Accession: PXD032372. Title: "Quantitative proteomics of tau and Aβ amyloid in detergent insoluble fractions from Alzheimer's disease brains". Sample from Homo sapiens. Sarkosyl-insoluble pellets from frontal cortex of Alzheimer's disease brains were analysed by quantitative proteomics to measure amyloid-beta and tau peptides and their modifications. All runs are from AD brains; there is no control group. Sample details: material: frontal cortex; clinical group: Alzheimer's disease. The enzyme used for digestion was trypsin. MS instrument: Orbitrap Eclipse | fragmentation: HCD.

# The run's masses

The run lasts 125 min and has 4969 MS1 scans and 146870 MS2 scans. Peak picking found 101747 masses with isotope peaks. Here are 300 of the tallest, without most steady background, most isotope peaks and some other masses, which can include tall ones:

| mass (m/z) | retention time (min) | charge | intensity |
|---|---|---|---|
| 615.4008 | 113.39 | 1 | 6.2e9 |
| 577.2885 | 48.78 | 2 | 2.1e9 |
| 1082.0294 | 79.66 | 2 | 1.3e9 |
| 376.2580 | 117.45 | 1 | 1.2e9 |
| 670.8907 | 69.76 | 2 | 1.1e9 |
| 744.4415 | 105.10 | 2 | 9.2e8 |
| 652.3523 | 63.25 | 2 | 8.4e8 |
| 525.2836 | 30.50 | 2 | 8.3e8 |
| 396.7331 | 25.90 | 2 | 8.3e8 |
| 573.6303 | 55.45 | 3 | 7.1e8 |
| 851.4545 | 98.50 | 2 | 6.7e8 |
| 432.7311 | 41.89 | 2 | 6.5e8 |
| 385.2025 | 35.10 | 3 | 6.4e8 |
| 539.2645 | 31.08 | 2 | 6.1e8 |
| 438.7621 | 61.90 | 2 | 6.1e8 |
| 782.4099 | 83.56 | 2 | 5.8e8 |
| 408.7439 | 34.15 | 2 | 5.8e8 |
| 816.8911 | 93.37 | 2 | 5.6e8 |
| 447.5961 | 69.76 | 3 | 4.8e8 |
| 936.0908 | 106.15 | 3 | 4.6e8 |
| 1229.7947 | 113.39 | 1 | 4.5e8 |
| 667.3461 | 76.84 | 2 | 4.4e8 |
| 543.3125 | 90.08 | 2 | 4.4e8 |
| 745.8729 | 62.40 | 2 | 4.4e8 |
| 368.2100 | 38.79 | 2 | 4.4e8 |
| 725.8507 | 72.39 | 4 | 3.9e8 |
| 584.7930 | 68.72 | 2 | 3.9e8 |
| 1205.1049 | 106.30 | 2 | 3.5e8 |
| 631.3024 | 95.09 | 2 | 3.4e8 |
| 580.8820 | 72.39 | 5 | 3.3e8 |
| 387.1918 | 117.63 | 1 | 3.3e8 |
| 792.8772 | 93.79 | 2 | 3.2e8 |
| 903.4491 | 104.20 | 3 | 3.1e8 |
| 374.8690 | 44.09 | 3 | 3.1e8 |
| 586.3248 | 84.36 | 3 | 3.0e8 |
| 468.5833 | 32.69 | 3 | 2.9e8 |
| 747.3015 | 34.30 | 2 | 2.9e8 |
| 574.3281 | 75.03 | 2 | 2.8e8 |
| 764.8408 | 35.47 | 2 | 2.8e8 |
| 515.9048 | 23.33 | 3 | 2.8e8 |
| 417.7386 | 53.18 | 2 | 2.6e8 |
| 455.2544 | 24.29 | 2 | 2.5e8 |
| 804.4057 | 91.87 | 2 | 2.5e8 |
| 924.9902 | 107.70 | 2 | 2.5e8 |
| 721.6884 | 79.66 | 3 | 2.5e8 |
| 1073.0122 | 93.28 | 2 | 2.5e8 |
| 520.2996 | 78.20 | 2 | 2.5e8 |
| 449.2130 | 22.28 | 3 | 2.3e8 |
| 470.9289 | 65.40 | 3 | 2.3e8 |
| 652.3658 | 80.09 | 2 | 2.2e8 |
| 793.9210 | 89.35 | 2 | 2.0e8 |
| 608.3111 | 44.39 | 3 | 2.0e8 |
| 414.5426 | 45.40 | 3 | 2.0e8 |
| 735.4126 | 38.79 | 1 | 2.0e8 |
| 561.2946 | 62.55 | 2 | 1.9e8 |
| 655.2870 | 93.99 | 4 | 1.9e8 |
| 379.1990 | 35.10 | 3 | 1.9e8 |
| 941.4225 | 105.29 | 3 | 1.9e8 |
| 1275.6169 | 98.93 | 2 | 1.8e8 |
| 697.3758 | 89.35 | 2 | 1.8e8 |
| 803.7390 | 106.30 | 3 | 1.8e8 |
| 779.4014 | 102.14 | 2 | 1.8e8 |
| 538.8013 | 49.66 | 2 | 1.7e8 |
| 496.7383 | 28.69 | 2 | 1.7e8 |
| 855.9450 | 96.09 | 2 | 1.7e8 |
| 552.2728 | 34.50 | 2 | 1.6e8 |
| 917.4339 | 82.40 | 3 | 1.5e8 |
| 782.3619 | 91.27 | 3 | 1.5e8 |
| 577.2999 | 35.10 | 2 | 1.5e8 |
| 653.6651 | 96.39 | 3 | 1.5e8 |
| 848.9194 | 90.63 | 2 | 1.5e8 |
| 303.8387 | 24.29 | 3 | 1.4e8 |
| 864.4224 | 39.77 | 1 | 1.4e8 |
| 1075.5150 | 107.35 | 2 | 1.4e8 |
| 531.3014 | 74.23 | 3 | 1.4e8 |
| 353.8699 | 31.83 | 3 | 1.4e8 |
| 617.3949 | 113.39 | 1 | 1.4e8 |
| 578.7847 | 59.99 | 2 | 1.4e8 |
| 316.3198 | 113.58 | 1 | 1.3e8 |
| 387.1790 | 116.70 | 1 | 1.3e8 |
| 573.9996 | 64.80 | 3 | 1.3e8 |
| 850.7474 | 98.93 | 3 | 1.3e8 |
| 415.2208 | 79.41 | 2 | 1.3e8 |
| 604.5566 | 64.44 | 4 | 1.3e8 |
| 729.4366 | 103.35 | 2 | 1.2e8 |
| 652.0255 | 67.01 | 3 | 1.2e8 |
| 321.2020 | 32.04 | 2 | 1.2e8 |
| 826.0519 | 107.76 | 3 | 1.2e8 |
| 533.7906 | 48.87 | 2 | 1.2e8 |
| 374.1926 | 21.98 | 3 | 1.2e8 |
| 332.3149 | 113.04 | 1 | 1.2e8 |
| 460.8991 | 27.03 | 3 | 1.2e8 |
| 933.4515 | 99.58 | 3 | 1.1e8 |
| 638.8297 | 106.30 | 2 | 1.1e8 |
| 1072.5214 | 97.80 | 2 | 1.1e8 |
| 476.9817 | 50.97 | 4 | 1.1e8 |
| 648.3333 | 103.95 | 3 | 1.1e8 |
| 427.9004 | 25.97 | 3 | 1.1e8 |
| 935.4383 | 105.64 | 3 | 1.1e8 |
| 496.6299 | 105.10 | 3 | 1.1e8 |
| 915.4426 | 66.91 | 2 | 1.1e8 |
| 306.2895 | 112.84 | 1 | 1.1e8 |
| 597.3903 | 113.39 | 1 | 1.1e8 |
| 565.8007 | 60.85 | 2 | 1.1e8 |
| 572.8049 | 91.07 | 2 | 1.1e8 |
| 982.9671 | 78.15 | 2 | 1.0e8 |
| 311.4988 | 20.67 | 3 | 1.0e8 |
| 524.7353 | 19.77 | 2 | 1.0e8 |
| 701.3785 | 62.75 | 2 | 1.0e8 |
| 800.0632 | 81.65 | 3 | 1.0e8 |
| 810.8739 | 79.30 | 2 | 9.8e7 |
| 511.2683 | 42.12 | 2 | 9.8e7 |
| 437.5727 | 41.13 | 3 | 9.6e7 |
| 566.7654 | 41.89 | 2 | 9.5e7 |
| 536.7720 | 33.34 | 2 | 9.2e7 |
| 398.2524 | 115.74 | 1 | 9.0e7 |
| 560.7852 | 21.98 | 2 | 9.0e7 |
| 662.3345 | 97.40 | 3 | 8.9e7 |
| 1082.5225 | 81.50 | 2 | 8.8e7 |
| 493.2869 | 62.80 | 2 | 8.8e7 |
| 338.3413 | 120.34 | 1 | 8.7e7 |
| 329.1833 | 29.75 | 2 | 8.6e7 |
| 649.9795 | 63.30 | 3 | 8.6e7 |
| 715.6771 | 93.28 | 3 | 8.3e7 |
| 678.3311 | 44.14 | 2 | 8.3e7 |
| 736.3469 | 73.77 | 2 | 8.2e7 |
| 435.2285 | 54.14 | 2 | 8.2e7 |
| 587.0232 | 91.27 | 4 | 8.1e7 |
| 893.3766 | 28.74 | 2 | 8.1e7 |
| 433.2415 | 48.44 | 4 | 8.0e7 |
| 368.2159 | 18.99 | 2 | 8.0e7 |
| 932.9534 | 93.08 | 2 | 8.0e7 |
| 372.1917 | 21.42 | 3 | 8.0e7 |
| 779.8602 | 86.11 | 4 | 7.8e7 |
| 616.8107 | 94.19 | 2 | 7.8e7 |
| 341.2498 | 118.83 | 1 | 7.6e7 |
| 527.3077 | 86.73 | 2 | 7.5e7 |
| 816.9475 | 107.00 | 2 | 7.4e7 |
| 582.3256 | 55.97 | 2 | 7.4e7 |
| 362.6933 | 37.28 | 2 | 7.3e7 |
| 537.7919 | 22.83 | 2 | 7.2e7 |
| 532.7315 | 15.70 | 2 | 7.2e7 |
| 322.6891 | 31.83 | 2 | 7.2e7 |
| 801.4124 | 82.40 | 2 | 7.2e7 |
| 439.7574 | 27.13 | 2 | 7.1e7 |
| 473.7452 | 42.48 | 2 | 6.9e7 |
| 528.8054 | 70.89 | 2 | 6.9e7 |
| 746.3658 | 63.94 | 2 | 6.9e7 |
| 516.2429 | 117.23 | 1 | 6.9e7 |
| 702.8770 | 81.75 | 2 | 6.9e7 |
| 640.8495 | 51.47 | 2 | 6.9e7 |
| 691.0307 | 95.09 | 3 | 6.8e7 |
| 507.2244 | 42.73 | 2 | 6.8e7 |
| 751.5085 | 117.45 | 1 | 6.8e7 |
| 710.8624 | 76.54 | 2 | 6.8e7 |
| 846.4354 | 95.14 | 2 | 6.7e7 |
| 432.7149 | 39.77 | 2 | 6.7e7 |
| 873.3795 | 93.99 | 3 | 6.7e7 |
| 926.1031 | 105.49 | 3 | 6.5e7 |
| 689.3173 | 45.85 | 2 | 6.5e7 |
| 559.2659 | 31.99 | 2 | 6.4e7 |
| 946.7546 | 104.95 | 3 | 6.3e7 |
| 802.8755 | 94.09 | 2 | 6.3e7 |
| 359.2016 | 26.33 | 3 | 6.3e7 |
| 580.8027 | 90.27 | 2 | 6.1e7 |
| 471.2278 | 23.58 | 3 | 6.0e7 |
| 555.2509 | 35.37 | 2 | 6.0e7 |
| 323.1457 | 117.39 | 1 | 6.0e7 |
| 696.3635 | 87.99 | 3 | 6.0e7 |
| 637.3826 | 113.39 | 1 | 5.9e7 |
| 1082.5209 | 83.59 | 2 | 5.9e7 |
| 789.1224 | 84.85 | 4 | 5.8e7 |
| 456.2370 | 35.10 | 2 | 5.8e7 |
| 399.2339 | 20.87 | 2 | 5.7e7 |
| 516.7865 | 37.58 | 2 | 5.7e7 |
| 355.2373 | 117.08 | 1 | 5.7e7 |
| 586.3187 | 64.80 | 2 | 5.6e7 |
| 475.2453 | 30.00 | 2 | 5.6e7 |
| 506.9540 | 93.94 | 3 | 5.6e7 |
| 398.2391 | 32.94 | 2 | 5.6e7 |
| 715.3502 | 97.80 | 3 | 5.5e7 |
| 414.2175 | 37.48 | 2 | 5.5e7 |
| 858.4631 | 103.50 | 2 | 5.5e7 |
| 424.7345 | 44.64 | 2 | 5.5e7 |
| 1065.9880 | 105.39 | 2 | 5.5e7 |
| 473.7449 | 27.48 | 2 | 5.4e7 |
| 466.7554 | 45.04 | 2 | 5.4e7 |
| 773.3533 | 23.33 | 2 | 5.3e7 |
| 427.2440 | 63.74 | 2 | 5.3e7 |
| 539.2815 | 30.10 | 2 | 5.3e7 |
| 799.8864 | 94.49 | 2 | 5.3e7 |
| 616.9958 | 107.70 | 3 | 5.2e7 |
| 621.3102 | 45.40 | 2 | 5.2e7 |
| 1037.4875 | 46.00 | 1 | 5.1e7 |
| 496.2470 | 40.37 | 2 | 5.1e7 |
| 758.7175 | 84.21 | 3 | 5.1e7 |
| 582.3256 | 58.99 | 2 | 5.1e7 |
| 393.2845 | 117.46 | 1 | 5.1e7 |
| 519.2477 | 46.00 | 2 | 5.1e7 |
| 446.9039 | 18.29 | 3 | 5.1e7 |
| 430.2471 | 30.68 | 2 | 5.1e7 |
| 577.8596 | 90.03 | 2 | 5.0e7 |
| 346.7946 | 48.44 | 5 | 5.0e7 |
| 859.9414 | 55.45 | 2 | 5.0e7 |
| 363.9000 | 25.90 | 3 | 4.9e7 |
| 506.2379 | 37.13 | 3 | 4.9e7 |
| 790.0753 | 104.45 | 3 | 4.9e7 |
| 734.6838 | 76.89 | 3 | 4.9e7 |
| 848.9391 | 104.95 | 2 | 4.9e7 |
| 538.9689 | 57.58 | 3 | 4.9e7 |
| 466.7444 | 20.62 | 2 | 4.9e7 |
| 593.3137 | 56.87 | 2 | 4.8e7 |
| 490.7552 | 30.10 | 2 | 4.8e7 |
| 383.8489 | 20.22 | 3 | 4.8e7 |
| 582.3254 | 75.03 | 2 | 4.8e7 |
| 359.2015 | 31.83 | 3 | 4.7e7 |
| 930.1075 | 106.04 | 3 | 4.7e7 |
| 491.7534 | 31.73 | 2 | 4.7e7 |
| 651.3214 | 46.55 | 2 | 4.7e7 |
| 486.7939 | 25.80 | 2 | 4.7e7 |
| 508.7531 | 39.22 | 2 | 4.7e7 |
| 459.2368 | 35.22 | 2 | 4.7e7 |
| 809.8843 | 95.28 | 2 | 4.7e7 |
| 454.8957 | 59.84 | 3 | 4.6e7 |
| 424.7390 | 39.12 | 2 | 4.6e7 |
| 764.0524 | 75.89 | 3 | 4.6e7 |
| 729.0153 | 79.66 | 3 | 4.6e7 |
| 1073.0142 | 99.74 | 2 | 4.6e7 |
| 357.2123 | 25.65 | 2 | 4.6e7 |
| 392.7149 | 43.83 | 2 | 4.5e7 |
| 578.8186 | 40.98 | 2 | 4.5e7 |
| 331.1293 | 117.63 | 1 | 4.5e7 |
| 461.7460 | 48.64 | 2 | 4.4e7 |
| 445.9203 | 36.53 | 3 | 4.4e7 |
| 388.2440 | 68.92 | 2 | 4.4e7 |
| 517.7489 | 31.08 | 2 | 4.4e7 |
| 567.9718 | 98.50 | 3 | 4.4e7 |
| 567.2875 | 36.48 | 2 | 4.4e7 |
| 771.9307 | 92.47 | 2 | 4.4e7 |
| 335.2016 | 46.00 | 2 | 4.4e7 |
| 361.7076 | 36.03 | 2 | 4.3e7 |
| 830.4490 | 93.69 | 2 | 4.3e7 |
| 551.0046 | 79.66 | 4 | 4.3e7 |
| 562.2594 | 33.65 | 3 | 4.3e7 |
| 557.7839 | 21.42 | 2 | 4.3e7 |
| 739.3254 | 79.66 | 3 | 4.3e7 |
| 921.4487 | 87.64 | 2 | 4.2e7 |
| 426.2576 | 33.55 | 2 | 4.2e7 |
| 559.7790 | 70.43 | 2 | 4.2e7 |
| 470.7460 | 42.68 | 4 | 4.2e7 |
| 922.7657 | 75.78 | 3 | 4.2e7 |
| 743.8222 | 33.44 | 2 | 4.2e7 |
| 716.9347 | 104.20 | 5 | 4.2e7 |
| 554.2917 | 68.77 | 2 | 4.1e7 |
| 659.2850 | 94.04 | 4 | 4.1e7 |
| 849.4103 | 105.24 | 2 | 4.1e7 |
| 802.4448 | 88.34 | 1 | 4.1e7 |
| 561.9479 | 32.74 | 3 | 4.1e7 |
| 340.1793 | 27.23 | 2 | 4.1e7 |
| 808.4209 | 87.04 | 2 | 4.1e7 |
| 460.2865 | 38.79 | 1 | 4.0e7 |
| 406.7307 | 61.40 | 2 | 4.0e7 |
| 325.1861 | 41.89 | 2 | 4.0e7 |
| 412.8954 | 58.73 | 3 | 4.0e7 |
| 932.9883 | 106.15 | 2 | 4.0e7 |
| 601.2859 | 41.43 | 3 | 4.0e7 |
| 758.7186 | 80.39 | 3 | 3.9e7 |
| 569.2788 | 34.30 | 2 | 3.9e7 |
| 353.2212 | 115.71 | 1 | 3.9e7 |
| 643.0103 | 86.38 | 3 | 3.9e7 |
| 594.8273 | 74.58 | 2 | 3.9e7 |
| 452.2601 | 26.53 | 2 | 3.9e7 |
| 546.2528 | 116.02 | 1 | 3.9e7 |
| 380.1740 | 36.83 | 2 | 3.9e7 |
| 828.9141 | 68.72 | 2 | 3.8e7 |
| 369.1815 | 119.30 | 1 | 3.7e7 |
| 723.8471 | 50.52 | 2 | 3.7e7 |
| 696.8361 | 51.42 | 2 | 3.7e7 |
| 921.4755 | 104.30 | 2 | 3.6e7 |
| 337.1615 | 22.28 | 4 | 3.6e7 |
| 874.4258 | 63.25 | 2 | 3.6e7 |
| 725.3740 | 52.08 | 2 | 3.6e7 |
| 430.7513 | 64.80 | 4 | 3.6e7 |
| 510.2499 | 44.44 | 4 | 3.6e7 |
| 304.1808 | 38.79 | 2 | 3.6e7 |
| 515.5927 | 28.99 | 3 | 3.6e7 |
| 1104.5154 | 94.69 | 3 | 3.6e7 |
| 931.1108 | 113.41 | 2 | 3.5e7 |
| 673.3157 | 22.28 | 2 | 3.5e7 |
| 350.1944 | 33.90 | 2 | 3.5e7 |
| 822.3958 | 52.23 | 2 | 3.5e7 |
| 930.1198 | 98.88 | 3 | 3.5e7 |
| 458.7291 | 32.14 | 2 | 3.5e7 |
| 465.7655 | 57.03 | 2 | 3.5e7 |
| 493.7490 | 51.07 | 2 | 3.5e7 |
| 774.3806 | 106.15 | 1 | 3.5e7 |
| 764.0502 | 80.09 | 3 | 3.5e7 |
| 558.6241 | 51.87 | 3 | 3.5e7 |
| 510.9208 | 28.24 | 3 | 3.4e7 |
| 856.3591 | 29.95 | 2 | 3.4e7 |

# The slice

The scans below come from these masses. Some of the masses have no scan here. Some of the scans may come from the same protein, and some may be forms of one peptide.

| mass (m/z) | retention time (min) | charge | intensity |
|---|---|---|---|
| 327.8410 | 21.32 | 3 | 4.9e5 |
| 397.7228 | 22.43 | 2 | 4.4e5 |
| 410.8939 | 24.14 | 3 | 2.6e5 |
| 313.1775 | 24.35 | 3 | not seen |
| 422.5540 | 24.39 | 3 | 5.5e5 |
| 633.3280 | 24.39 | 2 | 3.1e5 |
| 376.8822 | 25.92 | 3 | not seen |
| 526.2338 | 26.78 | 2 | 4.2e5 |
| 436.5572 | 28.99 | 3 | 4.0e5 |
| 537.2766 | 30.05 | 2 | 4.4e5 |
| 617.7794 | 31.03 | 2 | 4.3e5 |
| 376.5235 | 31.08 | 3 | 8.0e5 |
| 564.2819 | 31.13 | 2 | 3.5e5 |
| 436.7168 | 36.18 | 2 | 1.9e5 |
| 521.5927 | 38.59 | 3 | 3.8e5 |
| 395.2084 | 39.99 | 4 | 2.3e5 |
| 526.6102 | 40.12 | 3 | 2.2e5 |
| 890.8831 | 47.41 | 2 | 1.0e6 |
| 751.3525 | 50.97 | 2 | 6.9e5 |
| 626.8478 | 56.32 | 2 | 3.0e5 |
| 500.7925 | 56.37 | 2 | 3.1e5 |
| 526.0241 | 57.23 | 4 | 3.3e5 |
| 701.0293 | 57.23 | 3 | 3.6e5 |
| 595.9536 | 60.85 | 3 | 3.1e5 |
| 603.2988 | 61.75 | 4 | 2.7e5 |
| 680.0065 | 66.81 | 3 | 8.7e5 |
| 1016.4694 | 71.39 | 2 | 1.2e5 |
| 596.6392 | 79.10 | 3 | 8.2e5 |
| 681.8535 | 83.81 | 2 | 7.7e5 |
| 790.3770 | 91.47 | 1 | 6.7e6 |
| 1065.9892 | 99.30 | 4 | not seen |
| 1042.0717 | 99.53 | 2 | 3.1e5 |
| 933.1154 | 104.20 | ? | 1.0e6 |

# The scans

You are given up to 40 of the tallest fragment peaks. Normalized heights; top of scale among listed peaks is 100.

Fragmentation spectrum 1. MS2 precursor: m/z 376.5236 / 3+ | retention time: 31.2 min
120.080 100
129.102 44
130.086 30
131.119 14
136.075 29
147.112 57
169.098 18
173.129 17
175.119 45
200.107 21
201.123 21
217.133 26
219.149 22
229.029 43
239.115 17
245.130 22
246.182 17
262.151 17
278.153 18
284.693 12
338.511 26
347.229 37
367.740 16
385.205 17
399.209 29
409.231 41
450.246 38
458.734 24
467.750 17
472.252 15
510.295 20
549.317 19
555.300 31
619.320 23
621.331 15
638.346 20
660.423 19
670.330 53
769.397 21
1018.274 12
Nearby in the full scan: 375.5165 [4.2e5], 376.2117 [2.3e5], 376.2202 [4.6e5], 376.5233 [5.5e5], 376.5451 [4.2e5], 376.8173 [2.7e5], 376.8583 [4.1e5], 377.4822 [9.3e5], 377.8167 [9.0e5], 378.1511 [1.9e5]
Identified fragments:
175.119  y1
262.151  y2
399.209  y3
200.107  y3 2+
555.300  y5
278.153  y5 2+
670.330  y6
769.397  y7
385.205  y7 2+
458.734  y8 2+
338.511  y9 3+
120.080  immonium F
Peptide: GGPFVDGVHSR (confidence 0.99)
Source protein: Liprin-alpha-4 (PPFIA4, O75335)

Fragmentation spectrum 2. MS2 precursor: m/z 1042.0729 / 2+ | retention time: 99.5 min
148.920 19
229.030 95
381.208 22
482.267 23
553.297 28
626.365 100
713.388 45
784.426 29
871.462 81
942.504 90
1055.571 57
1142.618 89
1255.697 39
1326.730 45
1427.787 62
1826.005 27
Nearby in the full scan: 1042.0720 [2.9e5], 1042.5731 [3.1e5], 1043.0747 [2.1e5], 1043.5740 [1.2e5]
Identified fragments:
626.365  y6
713.388  y7
784.426  y8
871.462  y9
942.504  y10
1055.571  y11
1142.618  y12
1255.697  y13
1326.730  y14
1427.787  y15
1826.005  y19
Peptide: GSIPTSLTALSLASASPPLSGR (confidence 0.99)
Source protein: Liprin-alpha-4 (PPFIA4, O75335)

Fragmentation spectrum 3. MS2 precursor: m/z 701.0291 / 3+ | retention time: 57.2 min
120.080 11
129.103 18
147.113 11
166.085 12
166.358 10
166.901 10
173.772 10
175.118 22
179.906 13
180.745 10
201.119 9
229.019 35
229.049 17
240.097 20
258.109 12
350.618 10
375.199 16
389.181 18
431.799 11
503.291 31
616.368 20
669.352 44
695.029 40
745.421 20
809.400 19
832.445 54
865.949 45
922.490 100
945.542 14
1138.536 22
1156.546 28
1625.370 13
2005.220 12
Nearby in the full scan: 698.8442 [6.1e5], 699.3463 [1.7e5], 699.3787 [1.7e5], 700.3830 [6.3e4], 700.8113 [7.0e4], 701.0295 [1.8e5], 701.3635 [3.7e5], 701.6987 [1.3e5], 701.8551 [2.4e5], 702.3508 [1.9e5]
Identified fragments:
175.118  y1
375.199  y3
503.291  y4
616.368  y5
745.421  y6
832.445  y7
945.542  y8
809.400  y13 2+
865.949  y14 2+
922.490  y15 2+
258.109  b2
1156.546  b9
240.097  b2-H2O
1138.536  b9-H2O
695.029  precursor-H2O 3+
Peptide: EQLLEREEEISELKAER (confidence 0.99)
Source protein: Liprin-alpha-4 (PPFIA4, O75335)

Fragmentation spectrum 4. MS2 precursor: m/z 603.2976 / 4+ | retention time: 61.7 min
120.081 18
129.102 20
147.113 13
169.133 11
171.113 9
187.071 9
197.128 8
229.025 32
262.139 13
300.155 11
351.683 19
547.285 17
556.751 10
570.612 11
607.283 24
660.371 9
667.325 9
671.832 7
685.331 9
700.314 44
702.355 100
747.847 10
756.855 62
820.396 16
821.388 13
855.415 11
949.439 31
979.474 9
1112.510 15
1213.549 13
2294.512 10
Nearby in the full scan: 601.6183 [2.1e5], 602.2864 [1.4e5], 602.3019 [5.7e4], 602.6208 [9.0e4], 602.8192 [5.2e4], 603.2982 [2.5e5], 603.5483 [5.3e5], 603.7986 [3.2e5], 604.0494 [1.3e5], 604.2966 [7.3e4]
Identified fragments:
147.113  y1
262.139  y2
547.285  y4
660.371  y5
820.396  y6
949.439  y7
1112.510  y8
556.751  y8 2+
1213.549  y9
607.283  y9 2+
700.314  y11 2+
756.855  y12 2+
702.355  b7
351.683  b7 2+
129.102  y1-H2O
747.847  y12-H2O 2+
685.331  b7-NH3
169.133  PV-CO internal
171.113  LG internal
187.071  GE internal
197.128  PV internal
300.155  LGE internal
120.081  immonium F
Peptide: AGSKPFNPVLGETYEC[Carbamidomethyl]IREDK (confidence 0.99)
Source protein: Oxysterol-binding protein-related protein 3 (OSBPL3, Q9H4L5) (or a close relative)

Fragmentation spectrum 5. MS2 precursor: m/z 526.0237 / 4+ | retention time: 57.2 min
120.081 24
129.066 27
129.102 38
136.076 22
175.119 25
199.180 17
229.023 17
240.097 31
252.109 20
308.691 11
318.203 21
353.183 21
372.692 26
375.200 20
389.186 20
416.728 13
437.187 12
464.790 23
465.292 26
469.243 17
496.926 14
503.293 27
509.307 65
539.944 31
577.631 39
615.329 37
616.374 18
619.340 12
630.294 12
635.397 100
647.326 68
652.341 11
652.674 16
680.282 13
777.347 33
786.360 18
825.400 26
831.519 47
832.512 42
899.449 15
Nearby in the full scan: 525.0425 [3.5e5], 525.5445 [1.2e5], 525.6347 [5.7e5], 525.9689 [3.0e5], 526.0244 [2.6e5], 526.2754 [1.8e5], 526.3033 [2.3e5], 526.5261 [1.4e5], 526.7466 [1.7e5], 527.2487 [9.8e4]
Same neutral mass as scan 3, at another charge and at about the same time. Shared peaks include that scan's y1, y3, y4 and y5.
Identified fragments:
175.119  y1
375.200  y3
503.293  y4
616.374  y5
308.691  y5 2+
416.728  y7 2+
496.926  y12 3+
539.944  y13 3+
577.631  y14 3+
615.329  y15 3+
899.449  b15 2+
240.097  b2-H2O
353.183  b3-H2O
Peptide: EQLLEREEEISELKAER (confidence 0.99)
Source protein: Liprin-alpha-4 (PPFIA4, O75335)

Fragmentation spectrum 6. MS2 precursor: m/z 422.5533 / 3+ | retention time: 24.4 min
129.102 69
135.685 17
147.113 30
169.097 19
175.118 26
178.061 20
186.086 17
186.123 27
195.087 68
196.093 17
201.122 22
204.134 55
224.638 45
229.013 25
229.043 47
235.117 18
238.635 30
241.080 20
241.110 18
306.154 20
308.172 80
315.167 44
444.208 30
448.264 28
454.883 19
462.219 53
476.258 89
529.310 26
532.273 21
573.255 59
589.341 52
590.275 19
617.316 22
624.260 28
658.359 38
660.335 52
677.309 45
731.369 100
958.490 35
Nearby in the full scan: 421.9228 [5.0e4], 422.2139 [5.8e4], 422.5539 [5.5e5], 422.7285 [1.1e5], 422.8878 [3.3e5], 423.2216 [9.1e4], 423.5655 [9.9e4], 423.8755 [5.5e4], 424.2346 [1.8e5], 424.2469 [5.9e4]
Identified fragments:
147.113  y1
204.134  y2
462.219  y4
590.275  y5
677.309  y6
958.490  y9
308.172  b3
476.258  b5
238.635  b5 2+
589.341  b6
129.102  y1-H2O
186.123  y2-H2O
315.167  y3-H2O
444.208  y4-H2O
573.255  y5-NH3
658.359  b7-H2O
448.264  a5
169.097  PA internal
195.087  GH internal
201.122  LS internal
235.117  HP internal
306.154  HPA internal
196.093  GH internal 13C
Peptide: LGHPALSQEEGK (confidence 0.99)
Source protein: Liprin-alpha-4 (PPFIA4, O75335)

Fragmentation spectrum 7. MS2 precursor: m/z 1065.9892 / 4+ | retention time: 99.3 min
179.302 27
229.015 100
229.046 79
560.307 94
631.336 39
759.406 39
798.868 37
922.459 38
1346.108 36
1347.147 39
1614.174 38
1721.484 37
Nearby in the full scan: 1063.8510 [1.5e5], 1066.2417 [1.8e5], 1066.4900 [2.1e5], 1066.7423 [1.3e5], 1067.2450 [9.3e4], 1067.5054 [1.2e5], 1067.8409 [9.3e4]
Identified fragments:
560.307  y6
631.336  y7
759.406  y8
922.459  y9
798.868  b14 2+
1346.108  b24 2+
Peptide: FSDFPQHDIHSEGVLSQESSQSTFLC[Carbamidomethyl]DFLYQAPSAASK (confidence 0.60) / another sequence or form (confidence 0.40)
Source protein: Arf-GAP with Rho-GAP domain, ANK repeat and PH domain-containing protein 2 (ARAP2, Q8WZ64), if the peptide is right

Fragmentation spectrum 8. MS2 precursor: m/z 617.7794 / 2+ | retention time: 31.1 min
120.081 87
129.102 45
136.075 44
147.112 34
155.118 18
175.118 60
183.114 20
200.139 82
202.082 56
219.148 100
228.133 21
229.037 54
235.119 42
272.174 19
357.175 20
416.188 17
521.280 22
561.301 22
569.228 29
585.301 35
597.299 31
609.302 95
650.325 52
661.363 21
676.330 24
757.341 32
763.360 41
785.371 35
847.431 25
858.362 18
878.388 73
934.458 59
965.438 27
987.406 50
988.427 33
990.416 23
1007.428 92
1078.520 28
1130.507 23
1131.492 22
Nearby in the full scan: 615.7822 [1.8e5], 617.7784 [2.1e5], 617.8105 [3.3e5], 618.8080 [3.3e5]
Identified fragments:
175.118  y1
561.301  y5
676.330  y6
763.360  y7
878.388  y8
1007.428  y9
228.133  b2
357.175  b3
990.416  y9-NH3
200.139  a2
Peptide: NLEDSDASVER (confidence 0.99)
Source protein: Arf-GAP with Rho-GAP domain, ANK repeat and PH domain-containing protein 2 (ARAP2, Q8WZ64)

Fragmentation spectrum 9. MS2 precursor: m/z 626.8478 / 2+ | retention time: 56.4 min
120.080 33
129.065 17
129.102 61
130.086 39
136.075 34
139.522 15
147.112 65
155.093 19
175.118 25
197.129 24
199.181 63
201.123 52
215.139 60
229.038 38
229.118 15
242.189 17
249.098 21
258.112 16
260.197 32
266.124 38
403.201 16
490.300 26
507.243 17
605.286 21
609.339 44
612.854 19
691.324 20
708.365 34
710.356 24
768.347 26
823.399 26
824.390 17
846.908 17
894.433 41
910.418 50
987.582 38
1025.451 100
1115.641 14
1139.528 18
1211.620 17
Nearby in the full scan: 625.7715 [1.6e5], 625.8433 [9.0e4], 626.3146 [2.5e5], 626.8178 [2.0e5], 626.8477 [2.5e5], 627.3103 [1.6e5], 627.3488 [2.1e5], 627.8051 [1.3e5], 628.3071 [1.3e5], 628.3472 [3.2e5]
Identified fragments:
147.112  y1
260.197  y2
987.582  y9
1115.641  y10
266.124  b2
823.399  b7
894.433  b8
129.102  y1-H2O
130.086  y1-NH3
242.189  y2-H2O
249.098  b2-NH3
403.201  b7-H2O 2+
Peptide: HQLEDVTAVLK (confidence 0.99)
Source protein: Arf-GAP with Rho-GAP domain, ANK repeat and PH domain-containing protein 2 (ARAP2, Q8WZ64)

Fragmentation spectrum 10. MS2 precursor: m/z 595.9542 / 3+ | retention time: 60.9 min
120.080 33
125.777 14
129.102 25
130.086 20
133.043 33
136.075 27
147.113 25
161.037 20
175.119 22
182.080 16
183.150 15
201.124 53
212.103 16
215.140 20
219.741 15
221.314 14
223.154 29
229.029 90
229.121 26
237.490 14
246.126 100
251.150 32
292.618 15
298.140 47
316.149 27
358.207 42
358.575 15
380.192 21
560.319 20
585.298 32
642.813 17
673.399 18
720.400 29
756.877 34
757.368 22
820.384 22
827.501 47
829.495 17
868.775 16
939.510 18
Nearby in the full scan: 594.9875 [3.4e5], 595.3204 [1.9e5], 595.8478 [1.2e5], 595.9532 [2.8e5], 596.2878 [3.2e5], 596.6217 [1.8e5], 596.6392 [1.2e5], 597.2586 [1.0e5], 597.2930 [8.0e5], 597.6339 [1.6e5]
Identified fragments:
147.113  y1
560.319  y4
673.399  y5
939.510  y7
585.298  y9 2+
642.813  y10 2+
756.877  y12 2+
820.384  b13 2+
129.102  y1-H2O
130.086  y1-NH3
133.043  a1
246.126  a2
380.192  EHI internal
136.075  immonium Y
Peptide: C[Carbamidomethyl]IDLDTEEHIYHLK (confidence 0.99)
Source protein: Oxysterol-binding protein-related protein 3 (OSBPL3, Q9H4L5)

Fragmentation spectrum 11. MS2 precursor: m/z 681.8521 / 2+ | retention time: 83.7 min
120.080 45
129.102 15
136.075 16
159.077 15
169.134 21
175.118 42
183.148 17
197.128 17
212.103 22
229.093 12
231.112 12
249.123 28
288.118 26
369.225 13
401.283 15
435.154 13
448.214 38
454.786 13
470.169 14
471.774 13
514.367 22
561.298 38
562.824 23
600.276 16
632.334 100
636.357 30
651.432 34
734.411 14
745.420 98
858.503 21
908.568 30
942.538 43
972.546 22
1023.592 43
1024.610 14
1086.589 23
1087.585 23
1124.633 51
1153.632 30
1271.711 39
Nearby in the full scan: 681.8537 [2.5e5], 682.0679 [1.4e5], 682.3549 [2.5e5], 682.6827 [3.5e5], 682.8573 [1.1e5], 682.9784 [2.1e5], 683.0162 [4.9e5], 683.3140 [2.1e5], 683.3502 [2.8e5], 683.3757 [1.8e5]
Identified fragments:
175.118  y1
448.214  y4
561.298  y5
632.334  y6
745.420  y7
858.503  y8
972.546  y9
1086.589  y10
600.276  b5-H2O
249.123  a2
229.093  NN internal
120.080  immonium F
1087.585  y10 13C
Peptide: EFNNLLALGTDR (confidence 0.99)
Source protein: Liprin-alpha-4 (PPFIA4, O75335)
Likely interfering peptide: TGEM[Oxidation]SGPVFTDSGIHIILR, charge 3, m/z 682.68; its peaks: b2 159.077, b3 288.118, y3 401.283, b4 435.154, y4 514.367, y5 651.432, y8 908.568, y9 1023.592, y10 1124.633, y11 1271.711

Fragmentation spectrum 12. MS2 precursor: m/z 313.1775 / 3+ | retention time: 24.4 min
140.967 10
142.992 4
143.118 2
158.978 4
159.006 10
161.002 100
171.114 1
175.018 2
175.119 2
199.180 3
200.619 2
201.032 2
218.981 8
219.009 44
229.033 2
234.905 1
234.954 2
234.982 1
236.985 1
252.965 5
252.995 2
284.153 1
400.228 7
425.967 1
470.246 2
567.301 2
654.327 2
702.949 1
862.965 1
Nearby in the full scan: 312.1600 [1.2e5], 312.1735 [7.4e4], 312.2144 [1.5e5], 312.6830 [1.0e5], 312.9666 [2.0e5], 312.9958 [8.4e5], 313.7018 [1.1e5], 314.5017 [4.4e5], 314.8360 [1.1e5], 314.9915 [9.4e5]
Identified fragments:
175.119  y1
470.246  y4
567.301  y5
284.153  y5 2+
654.327  y6
171.114  b2
143.118  a2
Peptide: IGISPTGHR (confidence 0.90)
Source protein: Arf-GAP with Rho-GAP domain, ANK repeat and PH domain-containing protein 2 (ARAP2, Q8WZ64)

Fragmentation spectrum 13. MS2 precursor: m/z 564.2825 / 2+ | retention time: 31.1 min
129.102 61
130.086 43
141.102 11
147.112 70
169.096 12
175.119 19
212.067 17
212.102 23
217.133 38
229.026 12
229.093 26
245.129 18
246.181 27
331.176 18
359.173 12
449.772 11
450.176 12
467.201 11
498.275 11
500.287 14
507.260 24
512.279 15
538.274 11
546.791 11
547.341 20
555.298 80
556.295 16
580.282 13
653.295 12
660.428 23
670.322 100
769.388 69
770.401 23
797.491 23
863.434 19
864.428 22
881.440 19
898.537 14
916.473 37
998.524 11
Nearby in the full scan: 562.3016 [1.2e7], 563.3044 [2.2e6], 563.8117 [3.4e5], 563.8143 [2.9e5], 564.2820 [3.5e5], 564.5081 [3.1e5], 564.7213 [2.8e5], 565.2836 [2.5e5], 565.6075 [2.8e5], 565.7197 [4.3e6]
Same neutral mass as scan 1, in a different charge state and at about the same time. Recurring here: that scan's y1, y5, y6 and y7.
Identified fragments:
175.119  y1
498.275  y4
555.298  y5
670.322  y6
769.388  y7
916.473  y8
507.260  y9 2+
212.102  b3
359.173  b4
245.129  y2-NH3
538.274  y5-NH3
653.295  y6-NH3
331.176  a4
Peptide: GGPFVDGVHSR (confidence 0.99)
Source protein: Liprin-alpha-4 (PPFIA4, O75335)

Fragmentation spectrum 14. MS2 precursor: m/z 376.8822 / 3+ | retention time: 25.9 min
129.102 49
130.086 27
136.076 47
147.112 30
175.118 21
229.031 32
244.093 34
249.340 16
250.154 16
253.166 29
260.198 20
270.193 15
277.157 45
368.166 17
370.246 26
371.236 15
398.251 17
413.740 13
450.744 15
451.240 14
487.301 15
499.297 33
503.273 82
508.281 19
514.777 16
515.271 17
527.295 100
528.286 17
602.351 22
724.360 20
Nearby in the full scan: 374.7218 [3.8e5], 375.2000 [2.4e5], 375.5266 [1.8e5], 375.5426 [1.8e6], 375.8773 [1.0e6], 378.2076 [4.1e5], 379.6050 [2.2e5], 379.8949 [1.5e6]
Identified fragments:
147.112  y1
260.198  y2
602.351  y5
508.281  y8 2+
270.193  b2
398.251  b3
527.295  b4
129.102  y1-H2O
130.086  y1-NH3
370.246  y3-H2O
253.166  b2-NH3
724.360  b6-NH3
499.297  a4
244.093  DQ internal
Peptide: LRQEVDQLK (confidence 0.99)
Source protein: Liprin-alpha-4 (PPFIA4, O75335)

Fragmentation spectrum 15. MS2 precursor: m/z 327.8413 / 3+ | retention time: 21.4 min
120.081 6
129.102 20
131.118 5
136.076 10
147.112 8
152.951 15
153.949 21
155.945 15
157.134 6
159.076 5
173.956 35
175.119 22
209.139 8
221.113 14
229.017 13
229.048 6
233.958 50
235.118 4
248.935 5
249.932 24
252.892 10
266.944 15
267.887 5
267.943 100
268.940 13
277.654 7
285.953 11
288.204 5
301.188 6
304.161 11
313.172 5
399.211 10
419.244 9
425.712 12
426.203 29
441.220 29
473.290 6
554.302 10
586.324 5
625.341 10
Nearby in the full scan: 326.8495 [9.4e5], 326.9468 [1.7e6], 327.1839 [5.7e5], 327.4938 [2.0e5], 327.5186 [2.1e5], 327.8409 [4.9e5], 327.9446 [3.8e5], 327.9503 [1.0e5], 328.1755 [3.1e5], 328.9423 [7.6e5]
Identified fragments:
175.119  y1
304.161  y2
441.220  y3
221.113  y3 2+
554.302  y4
277.654  y4 2+
625.341  y5
313.172  y5 2+
425.712  y7-H2O 2+
426.203  y7-NH3 2+
Peptide: LQDAIHER (confidence 0.99)
Source protein: Liprin-alpha-4 (PPFIA4, O75335)

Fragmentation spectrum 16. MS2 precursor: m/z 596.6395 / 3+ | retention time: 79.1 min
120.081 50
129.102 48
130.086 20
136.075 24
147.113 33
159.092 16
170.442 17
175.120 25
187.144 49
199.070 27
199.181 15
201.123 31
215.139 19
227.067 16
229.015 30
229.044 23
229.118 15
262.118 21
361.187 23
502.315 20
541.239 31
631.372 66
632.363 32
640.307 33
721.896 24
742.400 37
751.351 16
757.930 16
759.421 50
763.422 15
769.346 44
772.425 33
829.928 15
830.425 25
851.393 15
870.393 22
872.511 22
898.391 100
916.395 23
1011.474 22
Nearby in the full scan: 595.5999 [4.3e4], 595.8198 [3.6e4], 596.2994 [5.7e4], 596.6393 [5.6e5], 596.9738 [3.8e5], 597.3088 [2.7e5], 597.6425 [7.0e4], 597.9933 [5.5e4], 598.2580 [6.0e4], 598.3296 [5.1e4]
Identified fragments:
147.113  y1
502.315  y4
631.372  y5
759.421  y6
872.511  y7
721.896  y12 2+
772.425  y13 2+
829.928  y14 2+
916.395  b8
129.102  y1-H2O
130.086  y1-NH3
742.400  y6-NH3
763.422  y13-H2O 2+
227.067  b2-H2O
541.239  b5-H2O
640.307  b6-H2O
769.346  b7-H2O
898.391  b8-H2O
1011.474  b9-H2O
201.123  VE-CO internal
229.118  VE internal
830.425  y14 2+ 13C
Peptide: EDTGRVEELQELLEK (confidence 0.99)
Source protein: Liprin-alpha-4 (PPFIA4, O75335)

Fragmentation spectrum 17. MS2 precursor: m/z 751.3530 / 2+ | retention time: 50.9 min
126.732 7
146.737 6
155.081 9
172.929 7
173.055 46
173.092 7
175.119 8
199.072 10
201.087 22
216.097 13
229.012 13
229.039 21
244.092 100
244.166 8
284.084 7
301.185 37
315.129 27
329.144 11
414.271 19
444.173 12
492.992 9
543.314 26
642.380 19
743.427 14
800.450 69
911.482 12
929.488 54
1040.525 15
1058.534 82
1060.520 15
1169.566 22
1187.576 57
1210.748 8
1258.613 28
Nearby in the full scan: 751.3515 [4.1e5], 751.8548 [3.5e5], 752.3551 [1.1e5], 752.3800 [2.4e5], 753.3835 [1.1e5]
Identified fragments:
244.166  y2
301.185  y3
414.271  y4
543.314  y5
642.380  y6
743.427  y7
800.450  y8
929.488  y9
1058.534  y10
1187.576  y11
1258.613  y12
173.055  b2
244.092  b3
315.129  b4
444.173  b5
911.482  y9-H2O
1040.525  y10-H2O
1169.566  y11-H2O
216.097  a3
155.081  GP internal
173.092  AE-CO internal
201.087  AE internal
329.144  GAAE internal
Peptide: DGAAEEEGTVELGPK (confidence 0.99)
Source protein: Liprin-alpha-4 (PPFIA4, O75335)

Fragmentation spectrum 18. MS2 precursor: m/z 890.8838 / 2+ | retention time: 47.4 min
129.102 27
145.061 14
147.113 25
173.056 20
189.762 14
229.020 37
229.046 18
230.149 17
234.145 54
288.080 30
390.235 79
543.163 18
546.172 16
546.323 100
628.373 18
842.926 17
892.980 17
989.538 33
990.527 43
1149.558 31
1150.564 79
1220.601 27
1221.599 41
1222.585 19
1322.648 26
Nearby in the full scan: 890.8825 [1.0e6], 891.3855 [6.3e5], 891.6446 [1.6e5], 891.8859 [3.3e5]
Identified fragments:
147.113  y1
234.145  y2
390.235  y4
546.323  y6
989.538  y10
1149.558  y11
1220.601  y12
173.056  b2
288.080  b3
129.102  y1-H2O
543.163  b6-H2O
145.061  a2
1221.599  y12 13C
Peptide: GDN[Deamidated]GDTAC[Carbamidomethyl]SNEIGVGVSK (confidence 0.98)
Source protein: Fibrillin-1 (FBN1, P35555)

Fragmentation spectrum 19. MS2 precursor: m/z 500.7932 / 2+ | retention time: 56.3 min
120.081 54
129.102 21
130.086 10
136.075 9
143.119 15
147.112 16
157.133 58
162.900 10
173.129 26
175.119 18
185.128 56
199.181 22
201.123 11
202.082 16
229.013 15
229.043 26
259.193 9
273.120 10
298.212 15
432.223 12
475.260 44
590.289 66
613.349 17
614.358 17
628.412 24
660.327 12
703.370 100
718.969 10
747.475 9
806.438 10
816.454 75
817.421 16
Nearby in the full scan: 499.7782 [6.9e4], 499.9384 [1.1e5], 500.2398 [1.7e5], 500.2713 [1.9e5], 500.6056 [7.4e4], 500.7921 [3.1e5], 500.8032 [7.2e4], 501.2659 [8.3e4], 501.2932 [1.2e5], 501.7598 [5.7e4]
Identified fragments:
175.119  y1
475.260  y4
590.289  y5
703.370  y6
816.454  y7
185.128  b2
298.212  b3
613.349  b6
157.133  a2
Peptide: ALILDSVNR (confidence 0.99)
Source protein: Arf-GAP with Rho-GAP domain, ANK repeat and PH domain-containing protein 2 (ARAP2, Q8WZ64)

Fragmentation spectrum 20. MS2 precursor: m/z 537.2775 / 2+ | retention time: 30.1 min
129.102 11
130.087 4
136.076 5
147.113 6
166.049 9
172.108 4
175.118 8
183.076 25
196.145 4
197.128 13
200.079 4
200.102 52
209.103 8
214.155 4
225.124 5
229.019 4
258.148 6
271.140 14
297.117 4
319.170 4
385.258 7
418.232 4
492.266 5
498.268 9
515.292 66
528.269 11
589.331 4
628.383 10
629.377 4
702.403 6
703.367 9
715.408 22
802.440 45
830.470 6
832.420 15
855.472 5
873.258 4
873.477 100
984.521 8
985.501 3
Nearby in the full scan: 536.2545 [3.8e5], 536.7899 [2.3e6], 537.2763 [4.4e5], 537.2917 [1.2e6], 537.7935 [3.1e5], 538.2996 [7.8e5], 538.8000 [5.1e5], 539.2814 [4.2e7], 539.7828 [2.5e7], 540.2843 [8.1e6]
Identified fragments:
147.113  y1
703.367  y6
832.420  y7
129.102  y1-H2O
130.087  y1-NH3
258.148  y2-H2O
225.124  b2-NH3
214.155  a2
528.269  precursor-H2O 2+
Peptide: QLEGQLEEK (confidence 0.40) / another sequence or form (confidence 0.60)
Source protein: Liprin-alpha-4 (PPFIA4, O75335), if the peptide is right
Likely interfering peptide: AQASSIPVGSR, charge 2, m/z 536.79; its peaks: y1 175.118, b2 200.102, b3 271.140, y3 319.170, y5 515.292, y7 715.408, y8 802.440, y9 873.477

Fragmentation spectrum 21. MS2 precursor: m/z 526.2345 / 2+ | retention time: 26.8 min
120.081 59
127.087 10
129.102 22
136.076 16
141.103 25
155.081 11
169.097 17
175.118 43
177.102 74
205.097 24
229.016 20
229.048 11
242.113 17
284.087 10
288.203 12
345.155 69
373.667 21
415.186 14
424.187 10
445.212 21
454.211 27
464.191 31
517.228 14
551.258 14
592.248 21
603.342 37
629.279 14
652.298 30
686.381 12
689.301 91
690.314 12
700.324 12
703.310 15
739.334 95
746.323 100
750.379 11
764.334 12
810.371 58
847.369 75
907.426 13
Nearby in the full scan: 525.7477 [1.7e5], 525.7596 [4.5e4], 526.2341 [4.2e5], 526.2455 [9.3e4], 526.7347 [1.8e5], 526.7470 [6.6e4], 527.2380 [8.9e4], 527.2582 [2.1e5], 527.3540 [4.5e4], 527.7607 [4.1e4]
Identified fragments:
175.118  y1
464.191  y3
592.248  y4
689.301  y5
345.155  y5 2+
746.323  y6
373.667  y6 2+
847.369  y7
424.187  y7 2+
205.097  b2
415.186  y7-H2O 2+
177.102  a2
517.228  precursor-H2O 2+
127.087  GP-CO internal
155.081  GP internal
120.081  immonium F
Peptide: GFTGPQC[Carbamidomethyl]ER (confidence 0.99)
Source protein: Fibrillin-1 (FBN1, P35555) (or a close relative)

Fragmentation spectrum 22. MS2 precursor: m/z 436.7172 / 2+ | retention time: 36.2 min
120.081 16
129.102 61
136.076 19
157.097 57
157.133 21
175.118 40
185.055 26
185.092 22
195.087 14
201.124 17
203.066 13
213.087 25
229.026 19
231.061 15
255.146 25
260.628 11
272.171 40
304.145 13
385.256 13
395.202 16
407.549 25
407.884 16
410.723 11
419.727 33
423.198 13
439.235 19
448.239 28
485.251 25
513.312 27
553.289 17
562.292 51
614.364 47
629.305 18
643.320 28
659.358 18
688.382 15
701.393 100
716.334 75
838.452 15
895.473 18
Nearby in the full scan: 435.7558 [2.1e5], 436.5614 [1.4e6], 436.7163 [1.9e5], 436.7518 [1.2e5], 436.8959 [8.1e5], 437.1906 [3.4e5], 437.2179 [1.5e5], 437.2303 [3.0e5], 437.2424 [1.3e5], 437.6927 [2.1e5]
Identified fragments:
175.118  y1
485.251  y3
629.305  y5
716.334  y6
157.097  b2
129.102  a2
120.081  immonium F
136.076  immonium Y
Peptide: GVSGSYFR (confidence 0.95)
Source protein: Arf-GAP with Rho-GAP domain, ANK repeat and PH domain-containing protein 2 (ARAP2, Q8WZ64)
Likely interfering peptide: SPDLGHSTQIPR, charge 3, m/z 436.56; its peaks: b2 185.092, y2 272.171, y3 385.256, y4 513.312, y5 614.364, y6 701.393, y7 838.452, y8 895.473

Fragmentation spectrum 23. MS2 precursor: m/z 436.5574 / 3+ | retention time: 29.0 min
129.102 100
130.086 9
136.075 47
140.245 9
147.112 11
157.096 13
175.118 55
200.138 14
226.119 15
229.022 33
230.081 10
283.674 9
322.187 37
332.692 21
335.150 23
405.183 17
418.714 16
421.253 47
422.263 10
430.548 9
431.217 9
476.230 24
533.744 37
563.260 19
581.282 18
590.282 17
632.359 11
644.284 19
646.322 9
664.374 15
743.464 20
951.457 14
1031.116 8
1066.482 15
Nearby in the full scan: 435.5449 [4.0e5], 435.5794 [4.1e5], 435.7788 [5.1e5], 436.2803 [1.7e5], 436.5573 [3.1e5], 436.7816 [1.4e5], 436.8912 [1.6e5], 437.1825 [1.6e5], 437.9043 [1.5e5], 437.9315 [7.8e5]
Identified fragments:
175.118  y1
322.187  y2
421.253  y3
664.374  y5
332.692  y5 2+
418.714  y7 2+
951.457  y8
476.230  y8 2+
1066.482  y9
533.744  y9 2+
590.282  y10 2+
644.284  b6
581.282  y10-H2O 2+
430.548  precursor-H2O 3+
Peptide: KLDDGDDKVFR (confidence 0.99)
Source protein: Liprin-alpha-4 (PPFIA4, O75335)

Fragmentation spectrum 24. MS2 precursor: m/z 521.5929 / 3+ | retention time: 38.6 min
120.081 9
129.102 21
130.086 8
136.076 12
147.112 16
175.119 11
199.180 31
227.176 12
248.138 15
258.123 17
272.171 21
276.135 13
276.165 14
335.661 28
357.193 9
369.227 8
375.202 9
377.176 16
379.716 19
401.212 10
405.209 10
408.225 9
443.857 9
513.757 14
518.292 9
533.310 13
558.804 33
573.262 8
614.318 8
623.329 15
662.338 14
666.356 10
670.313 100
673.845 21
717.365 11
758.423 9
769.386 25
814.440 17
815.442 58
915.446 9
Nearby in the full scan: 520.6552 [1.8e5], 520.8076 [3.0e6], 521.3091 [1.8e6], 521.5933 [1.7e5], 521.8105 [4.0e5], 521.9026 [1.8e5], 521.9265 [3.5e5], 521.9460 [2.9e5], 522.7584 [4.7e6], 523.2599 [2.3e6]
Identified fragments:
175.119  y1
276.165  y2
405.209  y3
518.292  y4
558.804  y9 2+
623.329  y10 2+
673.845  y11 2+
717.365  y12 2+
614.318  y10-H2O 2+
769.386  b7-H2O
Peptide: ESTELRAEEIETR (confidence 0.99)
Source protein: Liprin-alpha-4 (PPFIA4, O75335)

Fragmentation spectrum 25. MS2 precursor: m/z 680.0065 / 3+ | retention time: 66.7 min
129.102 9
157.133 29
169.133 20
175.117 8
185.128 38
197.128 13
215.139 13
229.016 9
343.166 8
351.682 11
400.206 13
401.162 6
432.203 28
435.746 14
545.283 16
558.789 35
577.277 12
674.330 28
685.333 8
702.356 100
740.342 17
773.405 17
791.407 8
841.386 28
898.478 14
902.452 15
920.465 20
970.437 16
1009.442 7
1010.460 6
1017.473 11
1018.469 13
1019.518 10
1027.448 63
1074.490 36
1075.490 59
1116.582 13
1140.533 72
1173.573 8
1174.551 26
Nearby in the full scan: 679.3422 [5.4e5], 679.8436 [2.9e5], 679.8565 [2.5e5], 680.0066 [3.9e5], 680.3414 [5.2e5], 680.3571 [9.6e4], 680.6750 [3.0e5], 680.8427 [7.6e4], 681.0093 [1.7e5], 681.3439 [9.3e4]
Against scan 4, the neutral mass is about 372.16 Da lighter. The peaks in common include scan 4's b7 and b7 2+. Moved by the same mass: scan 4's y4 to 175.117 (y1 here), y7 to 577.277 (y4 here), y8 to 740.342 (y5 here), y9 to 841.386 (y6 here).
Identified fragments:
175.117  y1
577.277  y4
740.342  y5
841.386  y6
970.437  y7
1027.448  y8
1140.533  y9
702.356  b7
351.682  b7 2+
400.206  b8 2+
898.478  b9
1009.442  y8-H2O
685.333  b7-NH3
343.166  b7-NH3 2+
674.330  precursor-NH3 3+
169.133  PV-CO internal
197.128  PV internal
Peptide: AGSKPFNPVLGETYEC[Carbamidomethyl]IR (confidence 0.99)
Source protein: Oxysterol-binding protein-related protein 3 (OSBPL3, Q9H4L5) (or a close relative)

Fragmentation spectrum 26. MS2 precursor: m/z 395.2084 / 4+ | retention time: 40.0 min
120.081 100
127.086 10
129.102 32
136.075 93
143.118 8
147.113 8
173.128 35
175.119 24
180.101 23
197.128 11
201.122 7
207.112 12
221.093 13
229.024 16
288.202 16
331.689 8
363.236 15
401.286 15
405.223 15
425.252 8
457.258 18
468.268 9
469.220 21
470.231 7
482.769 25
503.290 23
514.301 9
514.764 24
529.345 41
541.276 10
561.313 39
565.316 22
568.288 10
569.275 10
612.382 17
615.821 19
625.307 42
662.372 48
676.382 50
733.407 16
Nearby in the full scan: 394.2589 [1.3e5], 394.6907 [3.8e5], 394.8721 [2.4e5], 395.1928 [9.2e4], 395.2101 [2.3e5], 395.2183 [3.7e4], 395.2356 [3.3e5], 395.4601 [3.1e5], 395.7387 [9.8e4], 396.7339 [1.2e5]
Identified fragments:
175.119  y1
468.268  y4
565.316  y5
662.372  y6
331.689  y6 2+
733.407  y7
615.821  y12 2+
207.112  a2
120.081  immonium F
Peptide: FSLGTTTHAPPGVHR (confidence 0.90)
Source protein: Liprin-alpha-4 (PPFIA4, O75335)

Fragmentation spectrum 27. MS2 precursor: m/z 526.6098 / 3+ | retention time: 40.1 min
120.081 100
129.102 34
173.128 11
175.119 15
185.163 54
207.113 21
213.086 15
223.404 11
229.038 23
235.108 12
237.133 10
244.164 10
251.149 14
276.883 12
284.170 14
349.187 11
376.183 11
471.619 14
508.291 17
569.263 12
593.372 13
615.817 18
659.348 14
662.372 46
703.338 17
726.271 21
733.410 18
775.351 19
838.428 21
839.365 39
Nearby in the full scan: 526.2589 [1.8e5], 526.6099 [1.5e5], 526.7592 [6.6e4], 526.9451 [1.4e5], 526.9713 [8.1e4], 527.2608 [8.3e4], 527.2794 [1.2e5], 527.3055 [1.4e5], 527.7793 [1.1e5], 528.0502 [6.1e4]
Same neutral mass as scan 26, at another charge and at about the same time. Recurring here: that scan's y1, y6, y7 and y12 2+.
Identified fragments:
175.119  y1
662.372  y6
733.410  y7
615.817  y12 2+
235.108  b2
207.113  a2
120.081  immonium F
Peptide: FSLGTTTHAPPGVHR (confidence 0.90)
Source protein: Liprin-alpha-4 (PPFIA4, O75335)

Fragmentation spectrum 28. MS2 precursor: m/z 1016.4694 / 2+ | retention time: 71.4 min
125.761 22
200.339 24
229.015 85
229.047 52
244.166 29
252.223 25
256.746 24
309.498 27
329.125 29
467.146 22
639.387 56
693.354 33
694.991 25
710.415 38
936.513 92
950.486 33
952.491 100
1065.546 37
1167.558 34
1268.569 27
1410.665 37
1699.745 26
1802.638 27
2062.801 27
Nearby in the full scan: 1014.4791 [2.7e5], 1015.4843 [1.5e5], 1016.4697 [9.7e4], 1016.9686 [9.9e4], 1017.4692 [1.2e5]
Identified fragments:
244.166  y2
639.387  y6
710.415  y7
936.513  y9
1065.546  y10
1410.665  y13
Peptide: SFNC[Carbamidomethyl]LEDTEPEAPLGQPK (confidence 0.90)
Source protein: Arf-GAP with Rho-GAP domain, ANK repeat and PH domain-containing protein 2 (ARAP2, Q8WZ64)

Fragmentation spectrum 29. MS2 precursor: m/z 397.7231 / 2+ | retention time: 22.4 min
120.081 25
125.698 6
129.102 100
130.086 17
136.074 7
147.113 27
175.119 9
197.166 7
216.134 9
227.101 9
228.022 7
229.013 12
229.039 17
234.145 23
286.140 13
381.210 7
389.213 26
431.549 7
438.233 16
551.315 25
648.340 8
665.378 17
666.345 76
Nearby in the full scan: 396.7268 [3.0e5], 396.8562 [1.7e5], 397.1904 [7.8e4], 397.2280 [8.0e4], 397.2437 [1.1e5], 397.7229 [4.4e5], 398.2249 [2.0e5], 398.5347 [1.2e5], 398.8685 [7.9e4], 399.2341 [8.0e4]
Identified fragments:
147.113  y1
234.145  y2
381.210  y3
438.233  y4
551.315  y5
666.345  y6
648.340  b6
129.102  y1-H2O
130.086  y1-NH3
227.101  b2-NH3
216.134  a2
389.213  precursor-NH3 2+
286.140  DLG internal
120.081  immonium F
Peptide: KDLGFSK (confidence 0.99)
Source protein: Oxysterol-binding protein-related protein 3 (OSBPL3, Q9H4L5)

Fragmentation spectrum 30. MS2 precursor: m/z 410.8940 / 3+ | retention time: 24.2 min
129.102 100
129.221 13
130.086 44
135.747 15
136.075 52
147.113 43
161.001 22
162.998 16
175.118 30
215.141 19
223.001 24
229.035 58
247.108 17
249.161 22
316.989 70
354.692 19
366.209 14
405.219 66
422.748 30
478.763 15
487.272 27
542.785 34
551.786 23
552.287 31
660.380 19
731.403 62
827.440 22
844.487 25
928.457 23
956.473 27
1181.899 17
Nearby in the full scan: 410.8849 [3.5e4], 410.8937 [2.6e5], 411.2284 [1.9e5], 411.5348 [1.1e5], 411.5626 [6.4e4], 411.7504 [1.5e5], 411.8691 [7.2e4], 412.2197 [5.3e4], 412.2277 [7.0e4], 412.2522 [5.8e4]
Identified fragments:
147.113  y1
731.403  y6
366.209  y6 2+
844.487  y7
422.748  y7 2+
487.272  y8 2+
551.786  y9 2+
542.785  b9 2+
129.102  y1-H2O
130.086  y1-NH3
405.219  precursor-NH3 3+
552.287  y9 2+ 13C
Peptide: KEELADRLEK (confidence 0.99)
Source protein: S phase cyclin A-associated protein in the endoplasmic reticulum (SCAPER, Q9BY12)

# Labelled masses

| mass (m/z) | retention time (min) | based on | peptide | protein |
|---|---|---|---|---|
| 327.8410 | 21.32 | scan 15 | LQDAIHER | PPFIA4 |
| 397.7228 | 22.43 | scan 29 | KDLGFSK | OSBPL3 |
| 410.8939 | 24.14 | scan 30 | KEELADRLEK | SCAPER |
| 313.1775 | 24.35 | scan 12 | IGISPTGHR | ARAP2 |
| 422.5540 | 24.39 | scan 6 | LGHPALSQEEGK | PPFIA4 |
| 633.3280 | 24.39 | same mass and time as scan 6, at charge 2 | LGHPALSQEEGK | PPFIA4 |
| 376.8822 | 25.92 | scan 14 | LRQEVDQLK | PPFIA4 |
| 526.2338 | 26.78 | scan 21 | GFTGPQC[Carbamidomethyl]ER | FBN1 (or a close relative) |
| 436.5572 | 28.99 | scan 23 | KLDDGDDKVFR | PPFIA4 |
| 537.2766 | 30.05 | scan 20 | QLEGQLEEK (only a guess) | PPFIA4, if the peptide is right |
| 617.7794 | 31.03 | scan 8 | NLEDSDASVER | ARAP2 |
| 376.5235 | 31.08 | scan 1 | GGPFVDGVHSR | PPFIA4 |
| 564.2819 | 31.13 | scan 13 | GGPFVDGVHSR | PPFIA4 |
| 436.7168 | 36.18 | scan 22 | GVSGSYFR | ARAP2 |
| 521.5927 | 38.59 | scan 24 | ESTELRAEEIETR | PPFIA4 |
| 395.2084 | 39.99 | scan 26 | FSLGTTTHAPPGVHR | PPFIA4 |
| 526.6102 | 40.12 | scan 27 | FSLGTTTHAPPGVHR | PPFIA4 |
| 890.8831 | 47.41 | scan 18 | GDN[Deamidated]GDTAC[Carbamidomethyl]SNEIGVGVSK | FBN1 |
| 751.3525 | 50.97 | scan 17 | DGAAEEEGTVELGPK | PPFIA4 |
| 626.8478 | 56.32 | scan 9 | HQLEDVTAVLK | ARAP2 |
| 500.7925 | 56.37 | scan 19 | ALILDSVNR | ARAP2 |
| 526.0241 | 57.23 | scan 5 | EQLLEREEEISELKAER | PPFIA4 |
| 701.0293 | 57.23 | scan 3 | EQLLEREEEISELKAER | PPFIA4 |
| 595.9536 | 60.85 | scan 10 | C[Carbamidomethyl]IDLDTEEHIYHLK | OSBPL3 |
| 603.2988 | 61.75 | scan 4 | AGSKPFNPVLGETYEC[Carbamidomethyl]IREDK | OSBPL3 (or a close relative) |
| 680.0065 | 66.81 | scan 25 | AGSKPFNPVLGETYEC[Carbamidomethyl]IR | OSBPL3 (or a close relative) |
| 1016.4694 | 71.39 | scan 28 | SFNC[Carbamidomethyl]LEDTEPEAPLGQPK | ARAP2 |
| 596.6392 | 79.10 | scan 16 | EDTGRVEELQELLEK | PPFIA4 |
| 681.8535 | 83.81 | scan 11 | EFNNLLALGTDR | PPFIA4 |
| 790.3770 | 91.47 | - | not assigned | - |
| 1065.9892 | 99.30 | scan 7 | FSDFPQHDIHSEGVLSQESSQSTFLC[Carbamidomethyl]DFLYQAPSAASK (uncertain) | ARAP2, if the peptide is right |
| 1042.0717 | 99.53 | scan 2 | GSIPTSLTALSLASASPPLSGR | PPFIA4 |
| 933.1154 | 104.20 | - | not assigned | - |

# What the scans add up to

- Scans 1, 2, 3, 5, 6, 11, 13, 14, 15, 16, 17, 23, 24, 26 and 27: 12 peptides of Liprin-alpha-4 (PPFIA4, O75335). These scans cover residues 58-65, 92-108, 204-218, 223-237, 487-495, 498-508, 519-533, 595-607, 625-646, 713-724 and 1094-1116 of its 1185 residues. Scan 20 may belong here too.
- Scans 4, 10, 25 and 29: 4 peptides of Oxysterol-binding protein-related protein 3 (OSBPL3, Q9H4L5). These scans cover residues 114-127, 600-620 and 874-880 of its 887 residues. 2 of the peptides could also come from a close relative.
- Scans 8, 9, 12, 19, 22 and 28: 6 peptides of Arf-GAP with Rho-GAP domain, ANK repeat and PH domain-containing protein 2 (ARAP2, Q8WZ64). These scans cover residues 49-57, 126-136, 298-305, 440-448, 1180-1190 and 1632-1649 of its 1704 residues. Scan 7 may belong here too.
- Scans 18 and 21: 2 peptides of Fibrillin-1 (FBN1, P35555). These scans cover residues 171-179 and 1542-1559 of its 2871 residues. 1 of the peptides could also come from a close relative.